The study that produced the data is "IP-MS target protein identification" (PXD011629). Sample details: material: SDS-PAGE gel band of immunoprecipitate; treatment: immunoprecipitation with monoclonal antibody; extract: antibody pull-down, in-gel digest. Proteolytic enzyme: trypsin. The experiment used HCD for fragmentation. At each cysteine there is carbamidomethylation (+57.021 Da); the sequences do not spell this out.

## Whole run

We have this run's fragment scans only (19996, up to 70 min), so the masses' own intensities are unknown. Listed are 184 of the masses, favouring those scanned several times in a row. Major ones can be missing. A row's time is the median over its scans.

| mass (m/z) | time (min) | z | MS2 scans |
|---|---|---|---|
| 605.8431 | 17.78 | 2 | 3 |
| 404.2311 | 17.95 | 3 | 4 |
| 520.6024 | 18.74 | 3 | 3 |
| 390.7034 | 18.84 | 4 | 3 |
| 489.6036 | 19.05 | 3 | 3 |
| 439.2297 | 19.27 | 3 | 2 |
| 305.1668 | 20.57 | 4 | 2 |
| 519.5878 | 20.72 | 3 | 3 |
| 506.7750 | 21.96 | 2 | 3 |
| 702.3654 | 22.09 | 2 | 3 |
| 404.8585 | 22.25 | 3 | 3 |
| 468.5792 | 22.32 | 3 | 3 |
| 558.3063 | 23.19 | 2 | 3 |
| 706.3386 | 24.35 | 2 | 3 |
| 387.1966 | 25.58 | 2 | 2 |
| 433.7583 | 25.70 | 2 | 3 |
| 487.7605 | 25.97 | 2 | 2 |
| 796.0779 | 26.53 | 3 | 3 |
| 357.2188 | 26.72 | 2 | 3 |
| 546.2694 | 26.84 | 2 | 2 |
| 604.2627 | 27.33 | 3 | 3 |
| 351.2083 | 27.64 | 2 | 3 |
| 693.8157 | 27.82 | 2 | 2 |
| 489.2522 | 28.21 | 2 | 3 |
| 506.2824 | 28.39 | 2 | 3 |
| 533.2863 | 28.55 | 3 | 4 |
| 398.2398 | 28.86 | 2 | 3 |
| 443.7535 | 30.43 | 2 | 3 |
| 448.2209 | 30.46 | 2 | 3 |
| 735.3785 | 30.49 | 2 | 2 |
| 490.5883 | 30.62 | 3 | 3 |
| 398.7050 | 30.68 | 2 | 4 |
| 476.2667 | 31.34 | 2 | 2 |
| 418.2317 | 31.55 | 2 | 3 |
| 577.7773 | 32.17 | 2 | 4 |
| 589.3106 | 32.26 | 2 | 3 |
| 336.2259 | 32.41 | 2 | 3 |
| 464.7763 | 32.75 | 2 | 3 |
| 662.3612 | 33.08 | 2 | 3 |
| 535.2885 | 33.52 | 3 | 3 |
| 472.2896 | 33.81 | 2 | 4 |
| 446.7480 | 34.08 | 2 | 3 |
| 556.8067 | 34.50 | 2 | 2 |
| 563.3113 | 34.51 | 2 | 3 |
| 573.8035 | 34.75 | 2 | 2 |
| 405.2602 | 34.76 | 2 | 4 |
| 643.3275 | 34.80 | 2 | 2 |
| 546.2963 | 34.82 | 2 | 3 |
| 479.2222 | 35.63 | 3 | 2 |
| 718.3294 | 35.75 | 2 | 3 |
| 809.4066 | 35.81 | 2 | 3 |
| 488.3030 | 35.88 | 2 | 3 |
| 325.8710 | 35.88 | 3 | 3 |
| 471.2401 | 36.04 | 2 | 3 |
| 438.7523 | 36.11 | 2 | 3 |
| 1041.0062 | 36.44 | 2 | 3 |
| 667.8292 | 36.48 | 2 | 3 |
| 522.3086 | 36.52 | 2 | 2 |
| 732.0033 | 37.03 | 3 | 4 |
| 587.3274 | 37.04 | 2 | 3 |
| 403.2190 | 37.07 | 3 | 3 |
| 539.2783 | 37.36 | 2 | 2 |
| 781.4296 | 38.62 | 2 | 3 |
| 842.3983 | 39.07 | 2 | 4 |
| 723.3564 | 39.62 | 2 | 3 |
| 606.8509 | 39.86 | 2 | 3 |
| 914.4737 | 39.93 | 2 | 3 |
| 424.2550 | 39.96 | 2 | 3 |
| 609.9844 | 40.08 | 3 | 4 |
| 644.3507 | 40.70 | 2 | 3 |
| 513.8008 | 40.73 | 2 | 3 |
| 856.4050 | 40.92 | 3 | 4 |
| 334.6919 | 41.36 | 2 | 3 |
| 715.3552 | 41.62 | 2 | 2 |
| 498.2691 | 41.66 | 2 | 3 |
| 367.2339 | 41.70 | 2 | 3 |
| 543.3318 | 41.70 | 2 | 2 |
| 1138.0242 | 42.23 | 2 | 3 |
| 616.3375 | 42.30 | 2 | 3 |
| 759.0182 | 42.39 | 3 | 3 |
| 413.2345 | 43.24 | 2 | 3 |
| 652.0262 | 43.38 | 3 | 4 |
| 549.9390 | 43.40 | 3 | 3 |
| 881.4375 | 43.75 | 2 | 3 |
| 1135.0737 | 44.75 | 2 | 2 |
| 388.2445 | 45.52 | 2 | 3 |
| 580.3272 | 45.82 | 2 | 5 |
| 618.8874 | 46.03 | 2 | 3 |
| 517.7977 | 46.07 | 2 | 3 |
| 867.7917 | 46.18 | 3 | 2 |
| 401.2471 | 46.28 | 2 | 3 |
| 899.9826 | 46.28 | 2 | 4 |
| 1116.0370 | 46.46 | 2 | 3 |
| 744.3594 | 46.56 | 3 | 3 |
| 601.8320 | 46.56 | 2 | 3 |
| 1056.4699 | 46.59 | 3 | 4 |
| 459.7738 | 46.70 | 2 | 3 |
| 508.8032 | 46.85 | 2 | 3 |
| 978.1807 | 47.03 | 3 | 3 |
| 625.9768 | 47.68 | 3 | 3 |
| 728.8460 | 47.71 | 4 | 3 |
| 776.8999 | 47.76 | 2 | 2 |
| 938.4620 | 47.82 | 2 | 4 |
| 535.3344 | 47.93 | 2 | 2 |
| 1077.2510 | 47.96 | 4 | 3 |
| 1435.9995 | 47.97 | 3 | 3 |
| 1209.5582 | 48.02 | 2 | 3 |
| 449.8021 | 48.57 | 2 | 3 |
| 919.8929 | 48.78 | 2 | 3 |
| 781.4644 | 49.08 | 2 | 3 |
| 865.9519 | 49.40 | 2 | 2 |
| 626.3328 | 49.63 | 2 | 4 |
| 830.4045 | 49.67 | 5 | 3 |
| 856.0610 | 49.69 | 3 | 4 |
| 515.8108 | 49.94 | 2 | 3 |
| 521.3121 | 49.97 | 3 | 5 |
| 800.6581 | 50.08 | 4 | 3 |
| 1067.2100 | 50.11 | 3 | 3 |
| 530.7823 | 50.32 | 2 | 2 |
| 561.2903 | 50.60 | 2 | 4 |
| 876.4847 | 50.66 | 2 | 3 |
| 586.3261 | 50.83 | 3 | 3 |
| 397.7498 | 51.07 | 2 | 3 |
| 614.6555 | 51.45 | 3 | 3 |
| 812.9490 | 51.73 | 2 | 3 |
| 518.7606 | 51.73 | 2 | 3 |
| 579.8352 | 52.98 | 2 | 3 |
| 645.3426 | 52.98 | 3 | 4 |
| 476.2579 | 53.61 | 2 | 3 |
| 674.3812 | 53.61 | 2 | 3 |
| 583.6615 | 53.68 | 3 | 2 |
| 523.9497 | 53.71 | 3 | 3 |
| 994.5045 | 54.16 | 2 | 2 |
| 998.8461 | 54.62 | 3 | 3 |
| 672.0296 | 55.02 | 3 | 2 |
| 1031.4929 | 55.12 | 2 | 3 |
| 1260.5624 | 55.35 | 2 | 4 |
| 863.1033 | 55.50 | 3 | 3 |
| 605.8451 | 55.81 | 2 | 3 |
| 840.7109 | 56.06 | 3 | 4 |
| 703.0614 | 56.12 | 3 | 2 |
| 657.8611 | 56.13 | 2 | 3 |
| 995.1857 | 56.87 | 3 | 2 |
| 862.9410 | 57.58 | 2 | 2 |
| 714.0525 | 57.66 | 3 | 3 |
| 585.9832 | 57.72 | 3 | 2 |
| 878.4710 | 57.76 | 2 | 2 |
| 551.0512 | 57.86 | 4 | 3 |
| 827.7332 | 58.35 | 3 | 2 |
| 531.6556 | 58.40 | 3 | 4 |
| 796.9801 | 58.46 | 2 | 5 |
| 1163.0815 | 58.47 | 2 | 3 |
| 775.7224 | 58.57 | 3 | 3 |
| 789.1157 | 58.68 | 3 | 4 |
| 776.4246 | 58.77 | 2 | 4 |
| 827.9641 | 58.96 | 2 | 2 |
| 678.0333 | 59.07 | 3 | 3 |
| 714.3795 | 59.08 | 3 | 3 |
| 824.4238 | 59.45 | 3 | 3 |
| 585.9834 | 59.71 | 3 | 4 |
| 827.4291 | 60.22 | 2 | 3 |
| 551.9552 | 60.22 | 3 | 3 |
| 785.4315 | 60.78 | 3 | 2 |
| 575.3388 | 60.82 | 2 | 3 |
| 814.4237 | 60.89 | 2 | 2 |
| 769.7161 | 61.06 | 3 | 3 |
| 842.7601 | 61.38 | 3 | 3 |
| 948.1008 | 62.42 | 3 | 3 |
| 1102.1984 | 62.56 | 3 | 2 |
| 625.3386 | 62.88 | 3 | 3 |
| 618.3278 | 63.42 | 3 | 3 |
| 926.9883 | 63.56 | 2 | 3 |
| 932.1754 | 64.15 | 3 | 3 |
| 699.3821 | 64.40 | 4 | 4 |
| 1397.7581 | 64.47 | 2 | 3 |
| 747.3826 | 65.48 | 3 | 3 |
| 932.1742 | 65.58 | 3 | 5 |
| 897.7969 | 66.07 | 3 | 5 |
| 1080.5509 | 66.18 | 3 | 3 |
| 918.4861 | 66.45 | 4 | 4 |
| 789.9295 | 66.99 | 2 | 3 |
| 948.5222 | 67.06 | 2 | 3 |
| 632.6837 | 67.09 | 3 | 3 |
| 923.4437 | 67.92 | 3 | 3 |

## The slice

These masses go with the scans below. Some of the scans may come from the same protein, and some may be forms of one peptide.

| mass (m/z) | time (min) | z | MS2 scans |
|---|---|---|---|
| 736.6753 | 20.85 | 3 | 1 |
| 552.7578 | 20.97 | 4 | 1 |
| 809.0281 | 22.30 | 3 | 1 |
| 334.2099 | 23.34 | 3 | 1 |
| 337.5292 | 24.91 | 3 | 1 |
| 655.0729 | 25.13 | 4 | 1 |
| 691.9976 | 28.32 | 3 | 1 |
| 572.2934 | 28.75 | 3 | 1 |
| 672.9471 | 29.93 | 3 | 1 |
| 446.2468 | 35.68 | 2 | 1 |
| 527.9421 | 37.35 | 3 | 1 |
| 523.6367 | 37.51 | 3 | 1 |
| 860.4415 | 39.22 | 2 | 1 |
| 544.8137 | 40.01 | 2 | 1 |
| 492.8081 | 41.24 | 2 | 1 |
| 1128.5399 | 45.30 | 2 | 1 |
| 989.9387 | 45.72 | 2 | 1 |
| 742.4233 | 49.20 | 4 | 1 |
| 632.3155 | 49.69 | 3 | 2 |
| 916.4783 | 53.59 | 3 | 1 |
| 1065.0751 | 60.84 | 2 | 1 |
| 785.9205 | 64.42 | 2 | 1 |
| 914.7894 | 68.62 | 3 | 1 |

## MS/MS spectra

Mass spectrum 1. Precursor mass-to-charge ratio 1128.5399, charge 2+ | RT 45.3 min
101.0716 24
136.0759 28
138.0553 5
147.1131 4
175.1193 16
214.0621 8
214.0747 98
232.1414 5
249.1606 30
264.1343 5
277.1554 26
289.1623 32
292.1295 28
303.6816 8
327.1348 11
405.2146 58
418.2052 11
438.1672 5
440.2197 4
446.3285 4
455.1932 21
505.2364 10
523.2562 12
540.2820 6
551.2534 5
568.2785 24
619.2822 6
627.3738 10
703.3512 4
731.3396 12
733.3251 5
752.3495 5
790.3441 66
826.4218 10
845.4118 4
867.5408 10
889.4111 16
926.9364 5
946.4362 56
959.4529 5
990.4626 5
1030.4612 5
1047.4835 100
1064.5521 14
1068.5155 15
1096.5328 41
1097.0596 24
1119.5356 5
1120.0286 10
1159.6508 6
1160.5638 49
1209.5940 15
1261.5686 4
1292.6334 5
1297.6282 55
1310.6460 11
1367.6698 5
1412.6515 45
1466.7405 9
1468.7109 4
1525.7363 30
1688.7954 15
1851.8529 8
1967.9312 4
First choice: LYQYYLDHLTGVGNNSEGGR (secure)
Source protein: Transcriptional regulator ATRX (ATRX, P46100, Homo sapiens)
Peak labels: {"y1": 175.1193, "y2": 232.1414, "y3": 289.1623, "y4": 418.2052, "y5": 505.2364, "y6": 619.2822, "y7": 733.3251, "y8": 790.3441, "y9": 889.4111, "y10": 946.4362, "y11": 1047.4835, "y12": 1160.5638, "y13": 1297.6282, "y14": 1412.6515, "y15": 1525.7363, "y16": 1688.7954, "y17": 1851.8529, "y18(2+)": 990.4626, "b2": 277.1554, "b3": 405.2146, "b4": 568.2785, "b5": 731.3396, "b7": 959.4529, "b9": 1209.5940, "b10": 1310.6460, "b11": 1367.6698, "b12": 1466.7405, "b17": 1967.9312, "y11-NH3": 1030.4612, "b4-NH3": 551.2534, "b6-H2O": 826.4218, "b10-H2O": 1292.6334, "a2": 249.1606, "a4": 540.2820, "a5": 703.3512, "precursor-H2O(2+)": 1119.5356, "precursor-NH3(2+)": 1120.0286, "int YQ-CO": 264.1343, "int YQ": 292.1295, "int YY": 327.1348, "int YYL": 440.2197, "int YQY": 455.1932, "immonium Q": 101.0716, "immonium Y": 136.0759}

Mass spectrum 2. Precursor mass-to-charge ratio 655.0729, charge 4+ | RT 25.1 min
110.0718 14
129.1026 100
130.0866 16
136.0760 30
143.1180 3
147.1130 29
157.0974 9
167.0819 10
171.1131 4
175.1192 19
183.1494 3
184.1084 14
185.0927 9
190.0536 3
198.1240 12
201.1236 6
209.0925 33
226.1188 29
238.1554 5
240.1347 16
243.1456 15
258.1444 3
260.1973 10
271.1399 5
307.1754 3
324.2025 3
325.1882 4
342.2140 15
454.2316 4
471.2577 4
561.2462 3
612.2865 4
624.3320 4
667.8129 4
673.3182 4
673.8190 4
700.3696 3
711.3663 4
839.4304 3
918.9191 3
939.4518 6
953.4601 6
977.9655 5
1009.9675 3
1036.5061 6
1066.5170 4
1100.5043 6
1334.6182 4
First choice: NKVEKPSPSTTNPHM[Oxidation]NQSSNYLK (secure)
Source protein: Ligand-dependent nuclear receptor-interacting factor 1 (LRIF1, Q5T3J3, Homo sapiens)
Peak labels: {"y1": 147.1130, "y2": 260.1973, "y5": 624.3320, "y6": 711.3663, "y7": 839.4304, "y9": 1100.5043, "y11": 1334.6182, "y11(2+)": 667.8129, "y16(3+)": 612.2865, "y18(2+)": 1009.9675, "b2": 243.1456, "b3": 342.2140, "b4": 471.2577, "y1-H2O": 129.1026, "y1-NH3": 130.0866, "y9-CH4SO": 1036.5061, "y18-CH4SO(2+)": 977.9655, "b2-NH3": 226.1188, "b3-H2O": 324.2025, "b3-NH3": 325.1882, "b4-NH3": 454.2316, "int PS-CO": 157.0974, "int PS-H2O": 167.0819, "int PS": 185.0927, "int EK-H2O": 240.1347, "int EK": 258.1444, "immonium H": 110.0718, "immonium Y": 136.0760}

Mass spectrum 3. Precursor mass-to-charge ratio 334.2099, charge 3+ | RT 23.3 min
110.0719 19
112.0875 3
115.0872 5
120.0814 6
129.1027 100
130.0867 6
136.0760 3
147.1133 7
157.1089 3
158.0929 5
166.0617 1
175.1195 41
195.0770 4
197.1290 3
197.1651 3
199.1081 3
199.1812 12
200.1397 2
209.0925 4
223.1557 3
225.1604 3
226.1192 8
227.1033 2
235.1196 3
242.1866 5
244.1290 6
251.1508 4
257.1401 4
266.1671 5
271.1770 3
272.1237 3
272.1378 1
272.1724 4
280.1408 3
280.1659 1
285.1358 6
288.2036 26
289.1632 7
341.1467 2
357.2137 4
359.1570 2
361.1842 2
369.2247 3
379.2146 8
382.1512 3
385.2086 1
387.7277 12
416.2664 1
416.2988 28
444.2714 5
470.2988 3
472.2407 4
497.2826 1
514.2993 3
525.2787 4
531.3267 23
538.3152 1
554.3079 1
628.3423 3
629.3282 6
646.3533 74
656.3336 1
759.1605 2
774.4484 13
First choice: ILKDDKLR (uncertain) / IIKDDKLR (uncertain)
The I/L forms fit the peaks equally well.
Source protein: Transcriptional regulator ATRX (ATRX, P46100, Homo sapiens)
Peak labels, taking the likeliest candidate: {"y1": 175.1195, "y2": 288.2036, "y3": 416.2988, "y4": 531.3267, "y4(2+)": 266.1671, "y5": 646.3533, "y6": 774.4484, "y6(2+)": 387.7277, "y7(2+)": 444.2714, "b4": 470.2988, "b6(2+)": 357.2137, "y1-H2O": 157.1089, "y1-NH3": 158.0929, "y2-NH3": 271.1770, "y3-NH3(2+)": 200.1397, "y4-NH3": 514.2993, "y5-H2O": 628.3423, "y5-NH3": 629.3282, "y6-NH3(2+)": 379.2146, "a2": 199.1812, "int LK": 242.1866, "int KD": 244.1290, "int KDD": 359.1570, "int LKDD": 472.2407, "immonium R-NH3": 112.0875}

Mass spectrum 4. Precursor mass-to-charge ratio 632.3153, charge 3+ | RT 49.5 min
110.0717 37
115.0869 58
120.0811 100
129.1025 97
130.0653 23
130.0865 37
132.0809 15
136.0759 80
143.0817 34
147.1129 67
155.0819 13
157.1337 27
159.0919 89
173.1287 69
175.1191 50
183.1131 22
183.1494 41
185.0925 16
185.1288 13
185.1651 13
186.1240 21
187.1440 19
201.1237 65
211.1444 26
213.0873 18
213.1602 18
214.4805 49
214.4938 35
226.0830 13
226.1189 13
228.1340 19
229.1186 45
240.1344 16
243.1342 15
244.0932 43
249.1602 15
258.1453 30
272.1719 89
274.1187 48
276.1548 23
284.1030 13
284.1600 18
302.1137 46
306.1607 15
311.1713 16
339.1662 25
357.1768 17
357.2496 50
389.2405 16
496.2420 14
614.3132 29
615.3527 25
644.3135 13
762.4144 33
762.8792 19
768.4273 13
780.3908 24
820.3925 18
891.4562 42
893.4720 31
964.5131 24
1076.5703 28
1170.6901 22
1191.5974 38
First choice: AAIDWFDGKEFSGNPIK (secure)
Source protein: RNA-binding protein FUS (FUS, P35637, Homo sapiens)
Peak labels: {"y1": 147.1129, "y3": 357.2496, "y6": 615.3527, "y7": 762.4144, "y8": 891.4562, "y10": 1076.5703, "y11": 1191.5974, "y13(2+)": 762.8792, "y14(2+)": 820.3925, "b2": 143.0817, "y1-H2O": 129.1025, "y1-NH3": 130.0865, "a2": 115.0869, "immonium F": 120.0811, "immonium W": 159.0919}

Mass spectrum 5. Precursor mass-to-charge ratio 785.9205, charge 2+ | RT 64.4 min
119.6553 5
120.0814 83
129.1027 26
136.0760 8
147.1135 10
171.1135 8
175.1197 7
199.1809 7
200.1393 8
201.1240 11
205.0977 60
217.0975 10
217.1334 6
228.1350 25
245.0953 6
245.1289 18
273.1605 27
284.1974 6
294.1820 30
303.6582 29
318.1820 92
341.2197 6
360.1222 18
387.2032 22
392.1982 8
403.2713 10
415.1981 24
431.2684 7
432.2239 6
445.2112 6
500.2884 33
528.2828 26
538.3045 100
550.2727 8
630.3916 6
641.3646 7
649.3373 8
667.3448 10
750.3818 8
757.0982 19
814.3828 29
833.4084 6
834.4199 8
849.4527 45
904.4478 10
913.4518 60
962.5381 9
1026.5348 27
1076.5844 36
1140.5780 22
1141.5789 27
First choice: FGLLNIVM[Oxidation]EPFFK (secure)
Source protein: Dihydroxyacetone phosphate acyltransferase (GNPAT, O15228, Homo sapiens)
Peak labels: {"y1": 147.1135, "y2": 294.1820, "y4": 538.3045, "y5": 667.3448, "y6": 814.3828, "y7": 913.4518, "y8": 1026.5348, "y9": 1140.5780, "b2": 205.0977, "b3": 318.1820, "b4": 431.2684, "y1-H2O": 129.1027, "y5-H2O": 649.3373, "y6-CH4SO": 750.3818, "y7-CH4SO": 849.4527, "y8-CH4SO": 962.5381, "y9-CH4SO": 1076.5844, "b5-NH3": 528.2828, "b6-NH3": 641.3646, "a4": 403.2713, "int GL": 171.1135, "int LN-CO": 200.1393, "int PF-CO": 217.1334, "int LN": 228.1350, "int PF": 245.1289, "int GLL": 284.1974, "int LLN": 341.2197, "int PFF": 392.1982, "immonium F": 120.0814, "y9+i": 1141.5789}

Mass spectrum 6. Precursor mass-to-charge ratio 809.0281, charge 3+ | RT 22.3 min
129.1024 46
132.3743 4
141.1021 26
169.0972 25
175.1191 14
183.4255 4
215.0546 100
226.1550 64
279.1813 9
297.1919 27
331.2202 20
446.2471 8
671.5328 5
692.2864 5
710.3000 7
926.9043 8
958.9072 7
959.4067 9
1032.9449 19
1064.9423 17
First choice: APKPDGPGGGPGGSHM[Oxidation]GGNYGDDRR (probable)
Source protein: RNA-binding protein FUS (FUS, P35637, Homo sapiens)
Peak labels: {"y1": 175.1191, "y2": 331.2202, "y3": 446.2471, "y20(2+)": 958.9072, "y22(2+)": 1064.9423, "b2": 169.0972, "b3": 297.1919, "y13-H2O(2+)": 710.3000, "y20-CH4SO(2+)": 926.9043, "y22-CH4SO(2+)": 1032.9449, "b3-H2O": 279.1813, "a2": 141.1021, "y20(2+)+i": 959.4067}

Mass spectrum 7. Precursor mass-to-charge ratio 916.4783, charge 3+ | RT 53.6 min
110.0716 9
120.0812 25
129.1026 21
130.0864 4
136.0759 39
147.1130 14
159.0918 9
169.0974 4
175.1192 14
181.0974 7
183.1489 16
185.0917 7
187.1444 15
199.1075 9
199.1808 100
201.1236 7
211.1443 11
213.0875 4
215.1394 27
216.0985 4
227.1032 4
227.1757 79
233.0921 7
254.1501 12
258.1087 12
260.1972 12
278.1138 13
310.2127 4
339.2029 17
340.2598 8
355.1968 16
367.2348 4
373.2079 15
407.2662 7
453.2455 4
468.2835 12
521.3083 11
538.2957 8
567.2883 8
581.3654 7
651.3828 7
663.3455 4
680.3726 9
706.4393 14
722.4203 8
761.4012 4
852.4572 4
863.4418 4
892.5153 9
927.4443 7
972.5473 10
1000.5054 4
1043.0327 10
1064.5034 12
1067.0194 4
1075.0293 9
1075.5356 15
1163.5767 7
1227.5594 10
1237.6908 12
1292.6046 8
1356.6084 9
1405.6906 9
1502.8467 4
First choice: IILTGTPLQNNLIEYHCM[Oxidation]VNFIK (secure)
Source protein: Transcriptional regulator ATRX (ATRX, P46100, Homo sapiens)
Peak labels: {"y1": 147.1130, "y2": 260.1972, "y3": 407.2662, "y4": 521.3083, "y7": 927.4443, "y8": 1064.5034, "y9": 1227.5594, "y10": 1356.6084, "y17(2+)": 1075.0293, "b2": 227.1757, "b3": 340.2598, "y1-H2O": 129.1026, "y1-NH3": 130.0864, "y7-CH4SO": 863.4418, "y8-CH4SO": 1000.5054, "y10-CH4SO": 1292.6046, "y11-CH4SO": 1405.6906, "y17-CH4SO(2+)": 1043.0327, "b6-H2O": 581.3654, "b14-H2O": 1502.8467, "a2": 199.1808, "int TP-H2O": 181.0974, "int PL-CO": 183.1489, "int LT-CO": 187.1444, "int TP": 199.1075, "int PL": 211.1443, "int LT": 215.1394, "int PLQ": 339.2029, "int LTGT": 373.2079, "int PLQN": 453.2455, "int PLQNN": 567.2883, "int PLQNNL": 680.3726, "immonium H": 110.0716, "immonium F": 120.0812, "immonium Y": 136.0759, "y17(2+)+i": 1075.5356}

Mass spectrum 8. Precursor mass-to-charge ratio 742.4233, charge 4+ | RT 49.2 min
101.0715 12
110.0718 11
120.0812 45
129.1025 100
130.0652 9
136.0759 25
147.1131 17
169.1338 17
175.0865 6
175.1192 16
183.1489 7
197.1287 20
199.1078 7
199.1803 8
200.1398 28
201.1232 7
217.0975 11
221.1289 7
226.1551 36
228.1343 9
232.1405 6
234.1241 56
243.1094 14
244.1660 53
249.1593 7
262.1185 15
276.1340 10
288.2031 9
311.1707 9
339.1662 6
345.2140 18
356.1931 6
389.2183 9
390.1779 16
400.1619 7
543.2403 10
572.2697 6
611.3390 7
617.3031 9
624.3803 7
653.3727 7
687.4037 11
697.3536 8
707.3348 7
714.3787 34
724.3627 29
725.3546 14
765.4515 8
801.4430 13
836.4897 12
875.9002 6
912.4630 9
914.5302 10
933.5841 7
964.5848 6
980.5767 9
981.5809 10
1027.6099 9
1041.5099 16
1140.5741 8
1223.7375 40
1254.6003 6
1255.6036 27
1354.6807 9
First choice: NFQNIYPKPVTEIAKPVILNTTQIPK (probable)
Source protein: Ligand-dependent nuclear receptor-interacting factor 1 (LRIF1, Q5T3J3, Homo sapiens)
Peak labels: {"y1": 147.1131, "y2": 244.1660, "y6": 687.4037, "y7": 801.4430, "y8": 914.5302, "y9": 1027.6099, "y11": 1223.7375, "y18(2+)": 981.5809, "b2": 262.1185, "b3": 390.1779, "b5": 617.3031, "y1-H2O": 129.1025, "y2-H2O": 226.1551, "a2": 234.1241, "int QNI": 356.1931, "int YPK": 389.2183, "int PVTEIA": 611.3390, "immonium Q": 101.0715, "immonium F": 120.0812, "immonium Y": 136.0759}

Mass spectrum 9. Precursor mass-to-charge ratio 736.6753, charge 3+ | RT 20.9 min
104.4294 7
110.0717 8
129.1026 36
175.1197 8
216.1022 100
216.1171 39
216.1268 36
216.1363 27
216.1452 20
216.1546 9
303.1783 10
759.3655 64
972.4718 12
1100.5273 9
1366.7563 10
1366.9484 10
First choice: KQVDSEHM[Oxidation]HQNVPTEEQR (probable)
Source protein: Transcriptional regulator ATRX (ATRX, P46100, Homo sapiens)
Peak labels: {"y1": 175.1197, "y2": 303.1783, "y6": 759.3655, "y8": 972.4718, "y9": 1100.5273, "immonium H": 110.0717}

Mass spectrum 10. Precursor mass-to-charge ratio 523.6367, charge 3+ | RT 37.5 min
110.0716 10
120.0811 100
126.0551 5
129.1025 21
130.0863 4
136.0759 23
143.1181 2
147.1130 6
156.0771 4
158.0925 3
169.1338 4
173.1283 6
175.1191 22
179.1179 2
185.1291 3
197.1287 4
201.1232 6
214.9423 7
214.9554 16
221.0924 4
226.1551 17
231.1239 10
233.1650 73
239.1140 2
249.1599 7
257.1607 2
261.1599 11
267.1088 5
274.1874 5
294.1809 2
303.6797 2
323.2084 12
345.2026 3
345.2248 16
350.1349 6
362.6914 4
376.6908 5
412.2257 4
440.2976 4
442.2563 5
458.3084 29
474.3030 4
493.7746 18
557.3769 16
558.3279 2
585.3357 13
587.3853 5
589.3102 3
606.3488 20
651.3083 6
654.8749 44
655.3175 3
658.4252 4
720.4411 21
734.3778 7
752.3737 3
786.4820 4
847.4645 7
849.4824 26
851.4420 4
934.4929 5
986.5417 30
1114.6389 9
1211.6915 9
First choice: FLPPKHEYVLAVR (secure)
Source protein: Transcriptional regulator ATRX (ATRX, P46100, Homo sapiens)
Peak labels: {"y1": 175.1191, "y2": 274.1874, "y3": 345.2248, "y4": 458.3084, "y5": 557.3769, "y6": 720.4411, "y7": 849.4824, "y8": 986.5417, "y8(2+)": 493.7746, "y9": 1114.6389, "y10": 1211.6915, "y10(2+)": 606.3488, "y11(2+)": 654.8749, "b2": 261.1599, "y1-NH3": 158.0925, "y2-NH3": 257.1607, "y4-H2O": 440.2976, "a2": 233.1650, "int LA": 185.1291, "int PK": 226.1551, "int HE-CO": 239.1140, "int HE": 267.1088, "int PPK": 323.2084, "int PPKHE": 589.3102, "int PKHEY": 655.3175, "int PPKHEY": 752.3737, "immonium H": 110.0716, "immonium F": 120.0811, "immonium Y": 136.0759}

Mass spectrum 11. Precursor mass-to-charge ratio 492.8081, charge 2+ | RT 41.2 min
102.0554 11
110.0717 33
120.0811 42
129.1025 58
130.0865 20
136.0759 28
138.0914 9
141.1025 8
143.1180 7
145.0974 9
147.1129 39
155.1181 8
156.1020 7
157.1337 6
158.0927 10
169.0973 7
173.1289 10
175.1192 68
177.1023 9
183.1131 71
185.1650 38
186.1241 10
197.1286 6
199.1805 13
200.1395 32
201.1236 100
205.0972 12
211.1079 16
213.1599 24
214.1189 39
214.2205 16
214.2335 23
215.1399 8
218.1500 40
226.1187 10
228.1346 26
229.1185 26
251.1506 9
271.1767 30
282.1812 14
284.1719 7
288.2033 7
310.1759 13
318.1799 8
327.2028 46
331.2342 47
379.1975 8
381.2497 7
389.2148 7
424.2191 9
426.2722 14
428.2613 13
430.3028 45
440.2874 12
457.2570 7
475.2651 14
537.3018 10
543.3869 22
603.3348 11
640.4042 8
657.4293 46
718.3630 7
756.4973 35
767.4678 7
First choice: EVVNIVLAK (secure)
Source protein: Ligand-dependent nuclear receptor-interacting factor 1 (LRIF1, Q5T3J3, Homo sapiens)
Peak labels: {"y1": 147.1129, "y2": 218.1500, "y3": 331.2342, "y4": 430.3028, "y5": 543.3869, "y6": 657.4293, "y7": 756.4973, "b2": 229.1185, "b7": 767.4678, "y1-H2O": 129.1025, "y1-NH3": 130.0865, "y2-H2O": 200.1395, "y6-NH3": 640.4042, "b2-H2O": 211.1079, "b3-H2O": 310.1759, "b4-H2O": 424.2191, "b5-H2O": 537.3018, "a1": 102.0554, "a2": 201.1236, "int VNI": 327.2028, "int VVNI": 426.2722, "int NIVL": 440.2874}

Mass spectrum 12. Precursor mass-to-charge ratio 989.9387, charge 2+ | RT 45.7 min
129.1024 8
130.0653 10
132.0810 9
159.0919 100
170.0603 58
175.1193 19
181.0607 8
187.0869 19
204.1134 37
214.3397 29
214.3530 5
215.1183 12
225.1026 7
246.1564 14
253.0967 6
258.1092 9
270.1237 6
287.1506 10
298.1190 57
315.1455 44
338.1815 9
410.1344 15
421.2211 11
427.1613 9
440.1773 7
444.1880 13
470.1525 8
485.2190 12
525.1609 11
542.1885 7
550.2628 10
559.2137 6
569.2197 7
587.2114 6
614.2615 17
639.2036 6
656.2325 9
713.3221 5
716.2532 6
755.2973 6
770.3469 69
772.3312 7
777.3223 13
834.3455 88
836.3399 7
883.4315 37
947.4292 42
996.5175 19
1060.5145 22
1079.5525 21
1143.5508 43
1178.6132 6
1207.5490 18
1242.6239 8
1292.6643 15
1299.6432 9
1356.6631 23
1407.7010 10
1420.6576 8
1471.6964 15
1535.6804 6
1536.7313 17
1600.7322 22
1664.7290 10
First choice: WQEDGGVM[Oxidation]IIGYEM[Oxidation]YR (secure)
Source protein: Transcriptional regulator ATRX (ATRX, P46100, Homo sapiens)
Peak labels: {"y1": 175.1193, "y2": 338.1815, "y3": 485.2190, "y4": 614.2615, "y5": 777.3223, "y6": 834.3455, "y7": 947.4292, "y8": 1060.5145, "y9": 1207.5490, "y12": 1420.6576, "y13": 1535.6804, "y14": 1664.7290, "b2": 315.1455, "b3": 444.1880, "b4": 559.2137, "b7": 772.3312, "y3-CH4SO": 421.2211, "y4-CH4SO": 550.2628, "y5-CH4SO": 713.3221, "y6-CH4SO": 770.3469, "y7-CH4SO": 883.4315, "y8-CH4SO": 996.5175, "y9-CH4SO": 1143.5508, "y10-CH4SO": 1242.6239, "y11-CH4SO": 1299.6432, "y12-CH4SO": 1356.6631, "y13-CH4SO": 1471.6964, "y14-CH4SO": 1600.7322, "b2-NH3": 298.1190, "b3-NH3": 427.1613, "b4-NH3": 542.1885, "b6-NH3": 656.2325, "b7-NH3": 755.2973, "a2": 287.1506, "int QE": 258.1092, "immonium W": 159.0919}

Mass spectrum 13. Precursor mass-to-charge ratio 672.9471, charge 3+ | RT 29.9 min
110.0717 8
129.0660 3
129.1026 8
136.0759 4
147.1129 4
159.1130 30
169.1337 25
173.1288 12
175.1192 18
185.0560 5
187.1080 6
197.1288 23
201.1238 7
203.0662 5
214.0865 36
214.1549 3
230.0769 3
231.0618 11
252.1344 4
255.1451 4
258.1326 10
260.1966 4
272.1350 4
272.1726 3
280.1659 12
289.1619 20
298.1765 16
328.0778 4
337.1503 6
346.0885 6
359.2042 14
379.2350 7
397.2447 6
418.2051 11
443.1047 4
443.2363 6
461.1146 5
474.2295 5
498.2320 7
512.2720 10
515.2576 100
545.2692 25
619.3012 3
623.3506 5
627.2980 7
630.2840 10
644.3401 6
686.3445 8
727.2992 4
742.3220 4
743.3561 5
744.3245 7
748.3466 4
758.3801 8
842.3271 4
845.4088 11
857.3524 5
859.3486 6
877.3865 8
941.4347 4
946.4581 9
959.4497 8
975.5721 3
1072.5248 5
First choice: SVPVTVDDDDDDNDPENR (probable)
Source protein: Transcriptional regulator ATRX (ATRX, P46100, Homo sapiens)
Peak labels: {"y1": 175.1192, "y2": 289.1619, "y3": 418.2051, "y4": 515.2576, "y4(2+)": 258.1326, "y5": 630.2840, "y6": 744.3245, "y7": 859.3486, "b2": 187.1080, "y2-NH3": 272.1350, "y4-NH3": 498.2320, "y6-NH3": 727.2992, "y7-NH3": 842.3271, "a2": 159.1130, "int PVT-H2O": 280.1659, "int PVT": 298.1765, "int DDD": 346.0885, "int VPVT": 397.2447, "int DDDD": 461.1146, "int PVTVD": 512.2720, "int PVTVDD": 627.2980}

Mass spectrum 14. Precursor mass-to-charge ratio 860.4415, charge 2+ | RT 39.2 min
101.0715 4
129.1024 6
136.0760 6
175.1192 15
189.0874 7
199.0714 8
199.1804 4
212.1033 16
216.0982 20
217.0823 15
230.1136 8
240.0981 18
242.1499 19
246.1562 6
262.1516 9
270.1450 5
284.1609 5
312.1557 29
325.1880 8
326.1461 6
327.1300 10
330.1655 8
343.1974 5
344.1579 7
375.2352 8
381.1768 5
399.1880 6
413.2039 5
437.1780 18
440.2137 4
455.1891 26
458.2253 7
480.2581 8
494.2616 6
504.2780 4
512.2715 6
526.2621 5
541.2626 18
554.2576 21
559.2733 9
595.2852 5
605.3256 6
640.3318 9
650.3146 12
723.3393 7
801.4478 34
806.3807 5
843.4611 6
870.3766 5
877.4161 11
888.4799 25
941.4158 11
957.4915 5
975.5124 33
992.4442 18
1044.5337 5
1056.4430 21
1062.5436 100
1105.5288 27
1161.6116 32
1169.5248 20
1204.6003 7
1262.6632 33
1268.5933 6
First choice: DTLQTVSSSPVTEISR (secure)
Source protein: Ligand-dependent nuclear receptor-interacting factor 1 (LRIF1, Q5T3J3, Homo sapiens)
Peak labels: {"y1": 175.1192, "y2": 262.1516, "y3": 375.2352, "y4": 504.2780, "y5": 605.3256, "y7": 801.4478, "y8": 888.4799, "y9": 975.5124, "y10": 1062.5436, "y11": 1161.6116, "y12": 1262.6632, "b2": 217.0823, "b3": 330.1655, "b4": 458.2253, "b5": 559.2733, "y10-H2O": 1044.5337, "b2-H2O": 199.0714, "b3-H2O": 312.1557, "b4-H2O": 440.2137, "b5-H2O": 541.2626, "b6-H2O": 640.3318, "a2": 189.0874, "int QT-H2O": 212.1033, "int QT": 230.1136, "int LQ": 242.1499, "int SPV": 284.1609, "int TLQ-H2O": 325.1880, "int TLQ": 343.1974, "immonium Q": 101.0715}

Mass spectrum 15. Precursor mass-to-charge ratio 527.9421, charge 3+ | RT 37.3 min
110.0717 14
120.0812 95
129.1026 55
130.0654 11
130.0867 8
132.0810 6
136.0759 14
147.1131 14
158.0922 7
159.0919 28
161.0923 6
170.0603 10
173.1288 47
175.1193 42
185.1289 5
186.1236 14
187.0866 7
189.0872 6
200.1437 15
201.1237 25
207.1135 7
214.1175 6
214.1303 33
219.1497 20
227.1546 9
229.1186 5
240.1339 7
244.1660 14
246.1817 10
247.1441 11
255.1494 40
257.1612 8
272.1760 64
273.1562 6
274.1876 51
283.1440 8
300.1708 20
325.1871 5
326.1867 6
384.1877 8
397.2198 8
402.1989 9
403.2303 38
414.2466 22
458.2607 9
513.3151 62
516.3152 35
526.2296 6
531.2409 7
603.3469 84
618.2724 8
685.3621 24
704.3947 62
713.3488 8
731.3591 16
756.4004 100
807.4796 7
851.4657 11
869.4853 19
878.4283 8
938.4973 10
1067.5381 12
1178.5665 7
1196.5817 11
First choice: LSGKEESFTSLEVR (secure)
Source protein: Transcriptional regulator ATRX (ATRX, P46100, Homo sapiens)
Peak labels: {"y1": 175.1193, "y2": 274.1876, "y3": 403.2303, "y4": 516.3152, "y5": 603.3469, "y6": 704.3947, "y7": 851.4657, "y8": 938.4973, "y9": 1067.5381, "y10": 1196.5817, "b2": 201.1237, "b7": 731.3591, "b8": 878.4283, "y1-NH3": 158.0922, "y2-NH3": 257.1612, "y10-H2O": 1178.5665, "b3-H2O": 240.1339, "b7-H2O": 713.3488, "a2": 173.1288, "int TS-CO": 161.0923, "int GK": 186.1236, "int TS": 189.0872, "int EV": 229.1186, "int SGK": 273.1562, "int SGKE": 402.1989, "immonium F": 120.0812}

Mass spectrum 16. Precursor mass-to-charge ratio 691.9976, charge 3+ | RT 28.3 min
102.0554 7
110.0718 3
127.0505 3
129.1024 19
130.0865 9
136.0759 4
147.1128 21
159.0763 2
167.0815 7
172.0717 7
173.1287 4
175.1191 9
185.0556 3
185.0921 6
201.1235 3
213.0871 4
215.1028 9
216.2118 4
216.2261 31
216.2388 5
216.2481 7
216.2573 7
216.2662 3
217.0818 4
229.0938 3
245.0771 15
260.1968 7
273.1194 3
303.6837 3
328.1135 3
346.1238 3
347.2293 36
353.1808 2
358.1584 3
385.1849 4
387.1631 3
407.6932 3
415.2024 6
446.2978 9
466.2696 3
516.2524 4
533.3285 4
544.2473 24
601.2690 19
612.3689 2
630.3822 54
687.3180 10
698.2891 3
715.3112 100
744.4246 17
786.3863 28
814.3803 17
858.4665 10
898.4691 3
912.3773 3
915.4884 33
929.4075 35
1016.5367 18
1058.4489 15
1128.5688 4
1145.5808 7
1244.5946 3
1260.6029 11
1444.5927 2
First choice: SRGGGEGNVDETGNNPSVSLK (secure)
Source protein: Transcriptional regulator ATRX (ATRX, P46100, Homo sapiens)
Peak labels: {"y1": 147.1128, "y2": 260.1968, "y3": 347.2293, "y4": 446.2978, "y5": 533.3285, "y6": 630.3822, "y7": 744.4246, "y8": 858.4665, "y9": 915.4884, "y10": 1016.5367, "y11": 1145.5808, "y12": 1260.6029, "b5": 415.2024, "b6": 544.2473, "b7": 601.2690, "b8": 715.3112, "b8(2+)": 358.1584, "b9": 814.3803, "b9(2+)": 407.6932, "b10": 929.4075, "b11": 1058.4489, "b15": 1444.5927, "y1-H2O": 129.1024, "y1-NH3": 130.0865, "y6-H2O": 612.3689, "y9-NH3": 898.4691, "b8-NH3": 698.2891, "b10-NH3": 912.3773, "a6": 516.2524, "a8": 687.3180, "a9": 786.3863, "int TG": 159.0763, "int PS-H2O": 167.0815, "int GN": 172.0717, "int SL-CO": 173.1287, "int PS": 185.0921, "int SL": 201.1235, "int VD": 215.1028, "int DE-CO": 217.0818, "int NN": 229.0938, "int DE": 245.0771, "int TGN": 273.1194, "int DET-H2O": 328.1135, "int DET": 346.1238, "int TGNN": 387.1631, "immonium E": 102.0554}

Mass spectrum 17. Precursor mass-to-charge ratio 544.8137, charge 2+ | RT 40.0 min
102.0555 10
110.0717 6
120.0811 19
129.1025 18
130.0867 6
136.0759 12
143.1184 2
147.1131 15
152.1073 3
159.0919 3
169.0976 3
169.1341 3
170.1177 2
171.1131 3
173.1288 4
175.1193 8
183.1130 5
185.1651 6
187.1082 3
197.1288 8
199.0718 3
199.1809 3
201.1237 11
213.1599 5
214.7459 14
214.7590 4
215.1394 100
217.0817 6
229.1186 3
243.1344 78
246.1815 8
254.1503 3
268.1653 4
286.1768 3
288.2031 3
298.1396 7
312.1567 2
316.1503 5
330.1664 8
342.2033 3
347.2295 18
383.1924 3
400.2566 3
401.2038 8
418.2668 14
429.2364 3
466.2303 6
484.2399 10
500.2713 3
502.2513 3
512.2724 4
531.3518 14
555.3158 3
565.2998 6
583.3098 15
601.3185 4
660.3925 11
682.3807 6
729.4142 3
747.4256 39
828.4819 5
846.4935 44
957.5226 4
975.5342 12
First choice: LEVSELATVK (secure)
Source protein: Transcriptional regulator ATRX (ATRX, P46100, Homo sapiens)
Peak labels: {"y1": 147.1131, "y2": 246.1815, "y3": 347.2295, "y4": 418.2668, "y5": 531.3518, "y6": 660.3925, "y7": 747.4256, "y8": 846.4935, "y9": 975.5342, "b2": 243.1344, "b3": 342.2033, "b4": 429.2364, "y1-H2O": 129.1025, "y1-NH3": 130.0867, "y4-H2O": 400.2566, "y7-H2O": 729.4142, "y8-H2O": 828.4819, "y9-H2O": 957.5226, "a2": 215.1394, "int VS-H2O": 169.0976, "int TV-CO": 173.1288, "int TV-H2O": 183.1130, "int VS": 187.1082, "int SE-H2O": 199.0718, "int TV": 201.1237, "int SE": 217.0817, "int EV": 229.1186, "int LAT-H2O": 268.1653, "int LAT": 286.1768, "int EVS-H2O": 298.1396, "int SEL-H2O": 312.1567, "int EVS": 316.1503, "int SEL": 330.1664, "int SELA": 401.2038, "immonium E": 102.0555}

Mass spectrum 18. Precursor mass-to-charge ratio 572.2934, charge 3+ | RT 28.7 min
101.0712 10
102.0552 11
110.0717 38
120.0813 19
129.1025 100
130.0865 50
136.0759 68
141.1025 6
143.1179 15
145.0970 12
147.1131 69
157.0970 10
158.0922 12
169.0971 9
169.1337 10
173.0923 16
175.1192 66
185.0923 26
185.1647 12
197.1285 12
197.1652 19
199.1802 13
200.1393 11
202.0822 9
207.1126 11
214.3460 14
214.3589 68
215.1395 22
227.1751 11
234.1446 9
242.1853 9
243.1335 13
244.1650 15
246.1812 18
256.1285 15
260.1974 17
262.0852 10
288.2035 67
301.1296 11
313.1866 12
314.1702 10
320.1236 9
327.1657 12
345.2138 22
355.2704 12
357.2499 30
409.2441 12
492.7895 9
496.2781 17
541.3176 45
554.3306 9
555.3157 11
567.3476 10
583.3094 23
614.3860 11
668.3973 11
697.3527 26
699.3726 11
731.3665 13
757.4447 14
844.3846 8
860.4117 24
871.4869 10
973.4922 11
First choice: KLIETTANM[Oxidation]NSSYVK (secure)
Source protein: Transcriptional regulator ATRX (ATRX, P46100, Homo sapiens)
Peak labels: {"y1": 147.1131, "y2": 246.1812, "y3": 409.2441, "y4": 496.2781, "y5": 583.3094, "y6": 697.3527, "y7": 844.3846, "b2": 242.1853, "b3": 355.2704, "b7": 757.4447, "b8": 871.4869, "y1-H2O": 129.1025, "y1-NH3": 130.0865, "b3-H2O(2+)": 169.1337, "b4-NH3(2+)": 234.1446, "b5-H2O": 567.3476, "b6-H2O": 668.3973, "immonium E": 102.0552, "immonium Y": 136.0759}

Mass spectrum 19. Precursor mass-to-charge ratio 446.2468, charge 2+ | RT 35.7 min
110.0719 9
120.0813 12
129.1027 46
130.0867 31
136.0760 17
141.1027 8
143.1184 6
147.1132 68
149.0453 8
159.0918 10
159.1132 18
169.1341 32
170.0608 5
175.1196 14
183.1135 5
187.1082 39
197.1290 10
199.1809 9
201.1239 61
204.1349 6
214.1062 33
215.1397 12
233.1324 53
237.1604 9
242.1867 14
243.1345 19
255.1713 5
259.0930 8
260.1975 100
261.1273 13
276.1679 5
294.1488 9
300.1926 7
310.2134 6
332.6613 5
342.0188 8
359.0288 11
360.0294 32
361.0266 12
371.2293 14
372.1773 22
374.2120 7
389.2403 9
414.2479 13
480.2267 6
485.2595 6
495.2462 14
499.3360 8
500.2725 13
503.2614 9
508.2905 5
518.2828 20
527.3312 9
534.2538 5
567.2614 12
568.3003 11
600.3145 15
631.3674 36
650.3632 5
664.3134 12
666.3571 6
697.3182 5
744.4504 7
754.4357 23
First choice: M[Oxidation]LLEEIK (secure)
Source protein: Transcriptional regulator ATRX (ATRX, P46100, Homo sapiens) (or a close relative)
Peak labels: {"y1": 147.1132, "y2": 260.1975, "y3": 389.2403, "y4": 518.2828, "y5": 631.3674, "y6": 744.4504, "b2": 261.1273, "b3": 374.2120, "y1-H2O": 129.1027, "y1-NH3": 130.0867, "y2-H2O": 242.1867, "y3-H2O": 371.2293, "y4-H2O": 500.2725, "b2-CH4SO": 197.1290, "b3-CH4SO": 310.2134, "b5-CH4SO": 568.3003, "a2": 233.1324, "precursor-CH4SO(2+)": 414.2479, "int LEE": 372.1773, "int LLEE": 485.2595}

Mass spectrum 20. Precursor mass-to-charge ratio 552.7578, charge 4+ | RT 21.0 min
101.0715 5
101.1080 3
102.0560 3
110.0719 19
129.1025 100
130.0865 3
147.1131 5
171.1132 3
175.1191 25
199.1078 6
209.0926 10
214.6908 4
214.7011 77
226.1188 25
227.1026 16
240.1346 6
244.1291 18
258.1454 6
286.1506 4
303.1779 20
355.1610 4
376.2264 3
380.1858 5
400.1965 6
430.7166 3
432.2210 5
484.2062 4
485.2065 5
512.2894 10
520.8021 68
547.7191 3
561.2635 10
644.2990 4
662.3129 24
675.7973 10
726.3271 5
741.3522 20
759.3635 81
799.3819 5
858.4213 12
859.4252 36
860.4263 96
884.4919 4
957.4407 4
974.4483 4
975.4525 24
The same neutral mass as scan 9, at another charge and at about the same time. Recurring here: that scan's y1, y2 and y6.
First choice: KQVDSEHM[Oxidation]HQNVPTEEQR (probable)
Source protein: Transcriptional regulator ATRX (ATRX, P46100, Homo sapiens)
Peak labels: {"y1": 175.1191, "y2": 303.1779, "y3": 432.2210, "y4": 561.2635, "y5": 662.3129, "y6": 759.3635, "y6(2+)": 380.1858, "b11(2+)": 675.7973, "y2-NH3": 286.1506, "y5-H2O": 644.2990, "y6-H2O": 741.3522, "b2-NH3": 240.1346, "a1": 101.1080, "immonium Q": 101.0715, "immonium E": 102.0560, "immonium H": 110.0719}

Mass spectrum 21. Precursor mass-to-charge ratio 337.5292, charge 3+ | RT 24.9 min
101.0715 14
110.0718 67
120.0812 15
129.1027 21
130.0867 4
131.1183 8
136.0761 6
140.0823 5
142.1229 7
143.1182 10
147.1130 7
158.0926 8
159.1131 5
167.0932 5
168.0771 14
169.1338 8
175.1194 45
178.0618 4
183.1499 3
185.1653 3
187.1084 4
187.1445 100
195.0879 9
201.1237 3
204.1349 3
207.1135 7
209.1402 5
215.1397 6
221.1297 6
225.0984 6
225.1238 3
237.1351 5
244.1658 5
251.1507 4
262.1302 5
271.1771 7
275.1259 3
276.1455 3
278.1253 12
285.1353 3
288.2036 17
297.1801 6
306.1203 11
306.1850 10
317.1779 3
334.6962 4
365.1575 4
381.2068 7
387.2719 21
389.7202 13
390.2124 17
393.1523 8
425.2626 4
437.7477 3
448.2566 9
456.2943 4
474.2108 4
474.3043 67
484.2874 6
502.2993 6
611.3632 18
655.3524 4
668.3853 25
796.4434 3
First choice: TLQGHSVIR (secure)
Source protein: Transcriptional repressor p66-beta (GATAD2B, Q8WXI9, Homo sapiens)
Peak labels: {"y1": 175.1194, "y2": 288.2036, "y3": 387.2719, "y4": 474.3043, "y5": 611.3632, "y5(2+)": 306.1850, "y6": 668.3853, "y6(2+)": 334.6962, "y7": 796.4434, "b2": 215.1397, "y1-NH3": 158.0926, "y2-NH3": 271.1771, "y4-H2O": 456.2943, "y5-H2O(2+)": 297.1801, "y7-H2O(2+)": 389.7202, "y7-NH3(2+)": 390.2124, "a2": 187.1445, "int SV-CO": 159.1131, "int GH-CO": 167.0932, "int SV": 187.1084, "int GH": 195.0879, "int HS": 225.0984, "immonium Q": 101.0715, "immonium H": 110.0718}

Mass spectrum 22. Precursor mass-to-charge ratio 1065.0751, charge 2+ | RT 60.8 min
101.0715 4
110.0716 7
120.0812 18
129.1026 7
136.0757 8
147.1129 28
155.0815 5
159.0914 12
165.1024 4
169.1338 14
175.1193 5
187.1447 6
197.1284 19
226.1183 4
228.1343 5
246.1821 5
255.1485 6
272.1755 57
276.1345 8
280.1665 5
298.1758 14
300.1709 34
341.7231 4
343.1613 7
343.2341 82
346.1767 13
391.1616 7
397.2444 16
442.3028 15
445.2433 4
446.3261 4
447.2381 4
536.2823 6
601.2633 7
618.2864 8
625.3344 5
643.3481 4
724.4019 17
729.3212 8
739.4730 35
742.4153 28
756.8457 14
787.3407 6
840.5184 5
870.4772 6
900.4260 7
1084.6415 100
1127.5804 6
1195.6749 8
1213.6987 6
First choice: WIFQDNLQPFTPSLVPVK (secure)
Source protein: Ligand-dependent nuclear receptor-interacting factor 1 (LRIF1, Q5T3J3, Homo sapiens)
Peak labels: {"y1": 147.1129, "y2": 246.1821, "y3": 343.2341, "y4": 442.3028, "y7": 739.4730, "y8": 840.5184, "y10": 1084.6415, "b2": 300.1709, "b3": 447.2381, "y1-H2O": 129.1026, "y11-NH3": 1195.6749, "b6-NH3": 787.3407, "b7-NH3": 900.4260, "a2": 272.1755, "int VP-CO": 169.1338, "int VP": 197.1284, "int QP": 226.1183, "int NL": 228.1343, "int FQ": 276.1345, "int PSL-H2O": 280.1665, "int PSL": 298.1758, "int DNL": 343.1613, "int PFT": 346.1767, "int FQD": 391.1616, "int PSLV": 397.2444, "int PFTPSL": 643.3481, "immonium Q": 101.0715, "immonium F": 120.0812, "immonium W": 159.0914}

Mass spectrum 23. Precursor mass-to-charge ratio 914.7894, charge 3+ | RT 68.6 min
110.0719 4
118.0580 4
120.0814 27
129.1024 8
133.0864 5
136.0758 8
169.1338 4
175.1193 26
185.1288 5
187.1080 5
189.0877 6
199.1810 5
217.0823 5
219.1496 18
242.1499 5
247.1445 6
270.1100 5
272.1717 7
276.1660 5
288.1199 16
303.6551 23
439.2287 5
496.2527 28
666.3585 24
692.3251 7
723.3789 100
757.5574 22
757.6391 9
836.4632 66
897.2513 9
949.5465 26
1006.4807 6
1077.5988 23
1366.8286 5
First choice: VFSSEAAWQCVSEALQILGGLGYTR (secure)
Source protein: Complex I assembly factor ACAD9, mitochondrial (ACAD9, Q9H845, Homo sapiens)
Peak labels: {"y1": 175.1193, "y2": 276.1660, "y3": 439.2287, "y4": 496.2527, "y6": 666.3585, "y7": 723.3789, "y8": 836.4632, "y9": 949.5465, "y10": 1077.5988, "b2": 247.1445, "b7": 692.3251, "a2": 219.1496, "int AL": 185.1288, "int VS": 187.1080, "int SE-CO": 189.0877, "int SE": 217.0823, "int LQ": 242.1499, "int SEA-H2O": 270.1100, "int SEA": 288.1199, "immonium F": 120.0814, "immonium Y": 136.0758}

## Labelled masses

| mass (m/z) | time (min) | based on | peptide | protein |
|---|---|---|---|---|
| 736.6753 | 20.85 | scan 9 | KQVDSEHM[Oxidation]HQNVPTEEQR | ATRX |
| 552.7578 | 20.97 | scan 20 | KQVDSEHM[Oxidation]HQNVPTEEQR | ATRX |
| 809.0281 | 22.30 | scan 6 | APKPDGPGGGPGGSHM[Oxidation]GGNYGDDRR | FUS |
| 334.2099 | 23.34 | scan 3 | ILKDDKLR (I or L uncertain) | ATRX |
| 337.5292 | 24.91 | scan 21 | TLQGHSVIR | GATAD2B |
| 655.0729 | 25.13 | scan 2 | NKVEKPSPSTTNPHM[Oxidation]NQSSNYLK | LRIF1 |
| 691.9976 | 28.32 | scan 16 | SRGGGEGNVDETGNNPSVSLK | ATRX |
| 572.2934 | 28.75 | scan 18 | KLIETTANM[Oxidation]NSSYVK | ATRX |
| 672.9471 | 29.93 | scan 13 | SVPVTVDDDDDDNDPENR | ATRX |
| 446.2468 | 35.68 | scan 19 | M[Oxidation]LLEEIK | ATRX (or a close relative) |
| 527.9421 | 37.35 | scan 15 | LSGKEESFTSLEVR | ATRX |
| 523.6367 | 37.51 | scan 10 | FLPPKHEYVLAVR | ATRX |
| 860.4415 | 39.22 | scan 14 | DTLQTVSSSPVTEISR | LRIF1 |
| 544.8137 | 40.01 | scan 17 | LEVSELATVK | ATRX |
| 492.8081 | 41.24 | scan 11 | EVVNIVLAK | LRIF1 |
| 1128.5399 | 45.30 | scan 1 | LYQYYLDHLTGVGNNSEGGR | ATRX |
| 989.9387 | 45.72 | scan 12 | WQEDGGVM[Oxidation]IIGYEM[Oxidation]YR | ATRX |
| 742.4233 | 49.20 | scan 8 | NFQNIYPKPVTEIAKPVILNTTQIPK | LRIF1 |
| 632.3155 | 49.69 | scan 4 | AAIDWFDGKEFSGNPIK | FUS |
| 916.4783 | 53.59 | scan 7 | IILTGTPLQNNLIEYHCM[Oxidation]VNFIK | ATRX |
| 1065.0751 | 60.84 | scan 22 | WIFQDNLQPFTPSLVPVK | LRIF1 |
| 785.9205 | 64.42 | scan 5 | FGLLNIVM[Oxidation]EPFFK | GNPAT |
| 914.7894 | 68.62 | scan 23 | VFSSEAAWQCVSEALQILGGLGYTR | ACAD9 |

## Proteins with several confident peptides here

- Scans 1, 3, 7, 9, 10, 12, 13, 15, 16, 17, 18, 19 and 20: 12 peptides of Transcriptional regulator ATRX (ATRX, P46100, Homo sapiens). These scans cover residues 358-372, 467-484, 924-937, 1253-1270, 1275-1281, 1483-1490, 1651-1660, 1672-1687, 1744-1766, 1826-1838, 1846-1865 and 1962-1982 of its 2492 residues. 1 of the peptides could also come from a close relative.
- Scans 2, 8, 11, 14 and 22: 5 peptides of Ligand-dependent nuclear receptor-interacting factor 1 (LRIF1, Q5T3J3, Homo sapiens). These scans cover residues 245-270, 291-308, 394-418 and 445-467 of its 769 residues.
- Scans 4 and 6: 2 peptides of RNA-binding protein FUS (FUS, P35637, Homo sapiens). These scans cover residues 349-365 and 449-473 of its 526 residues.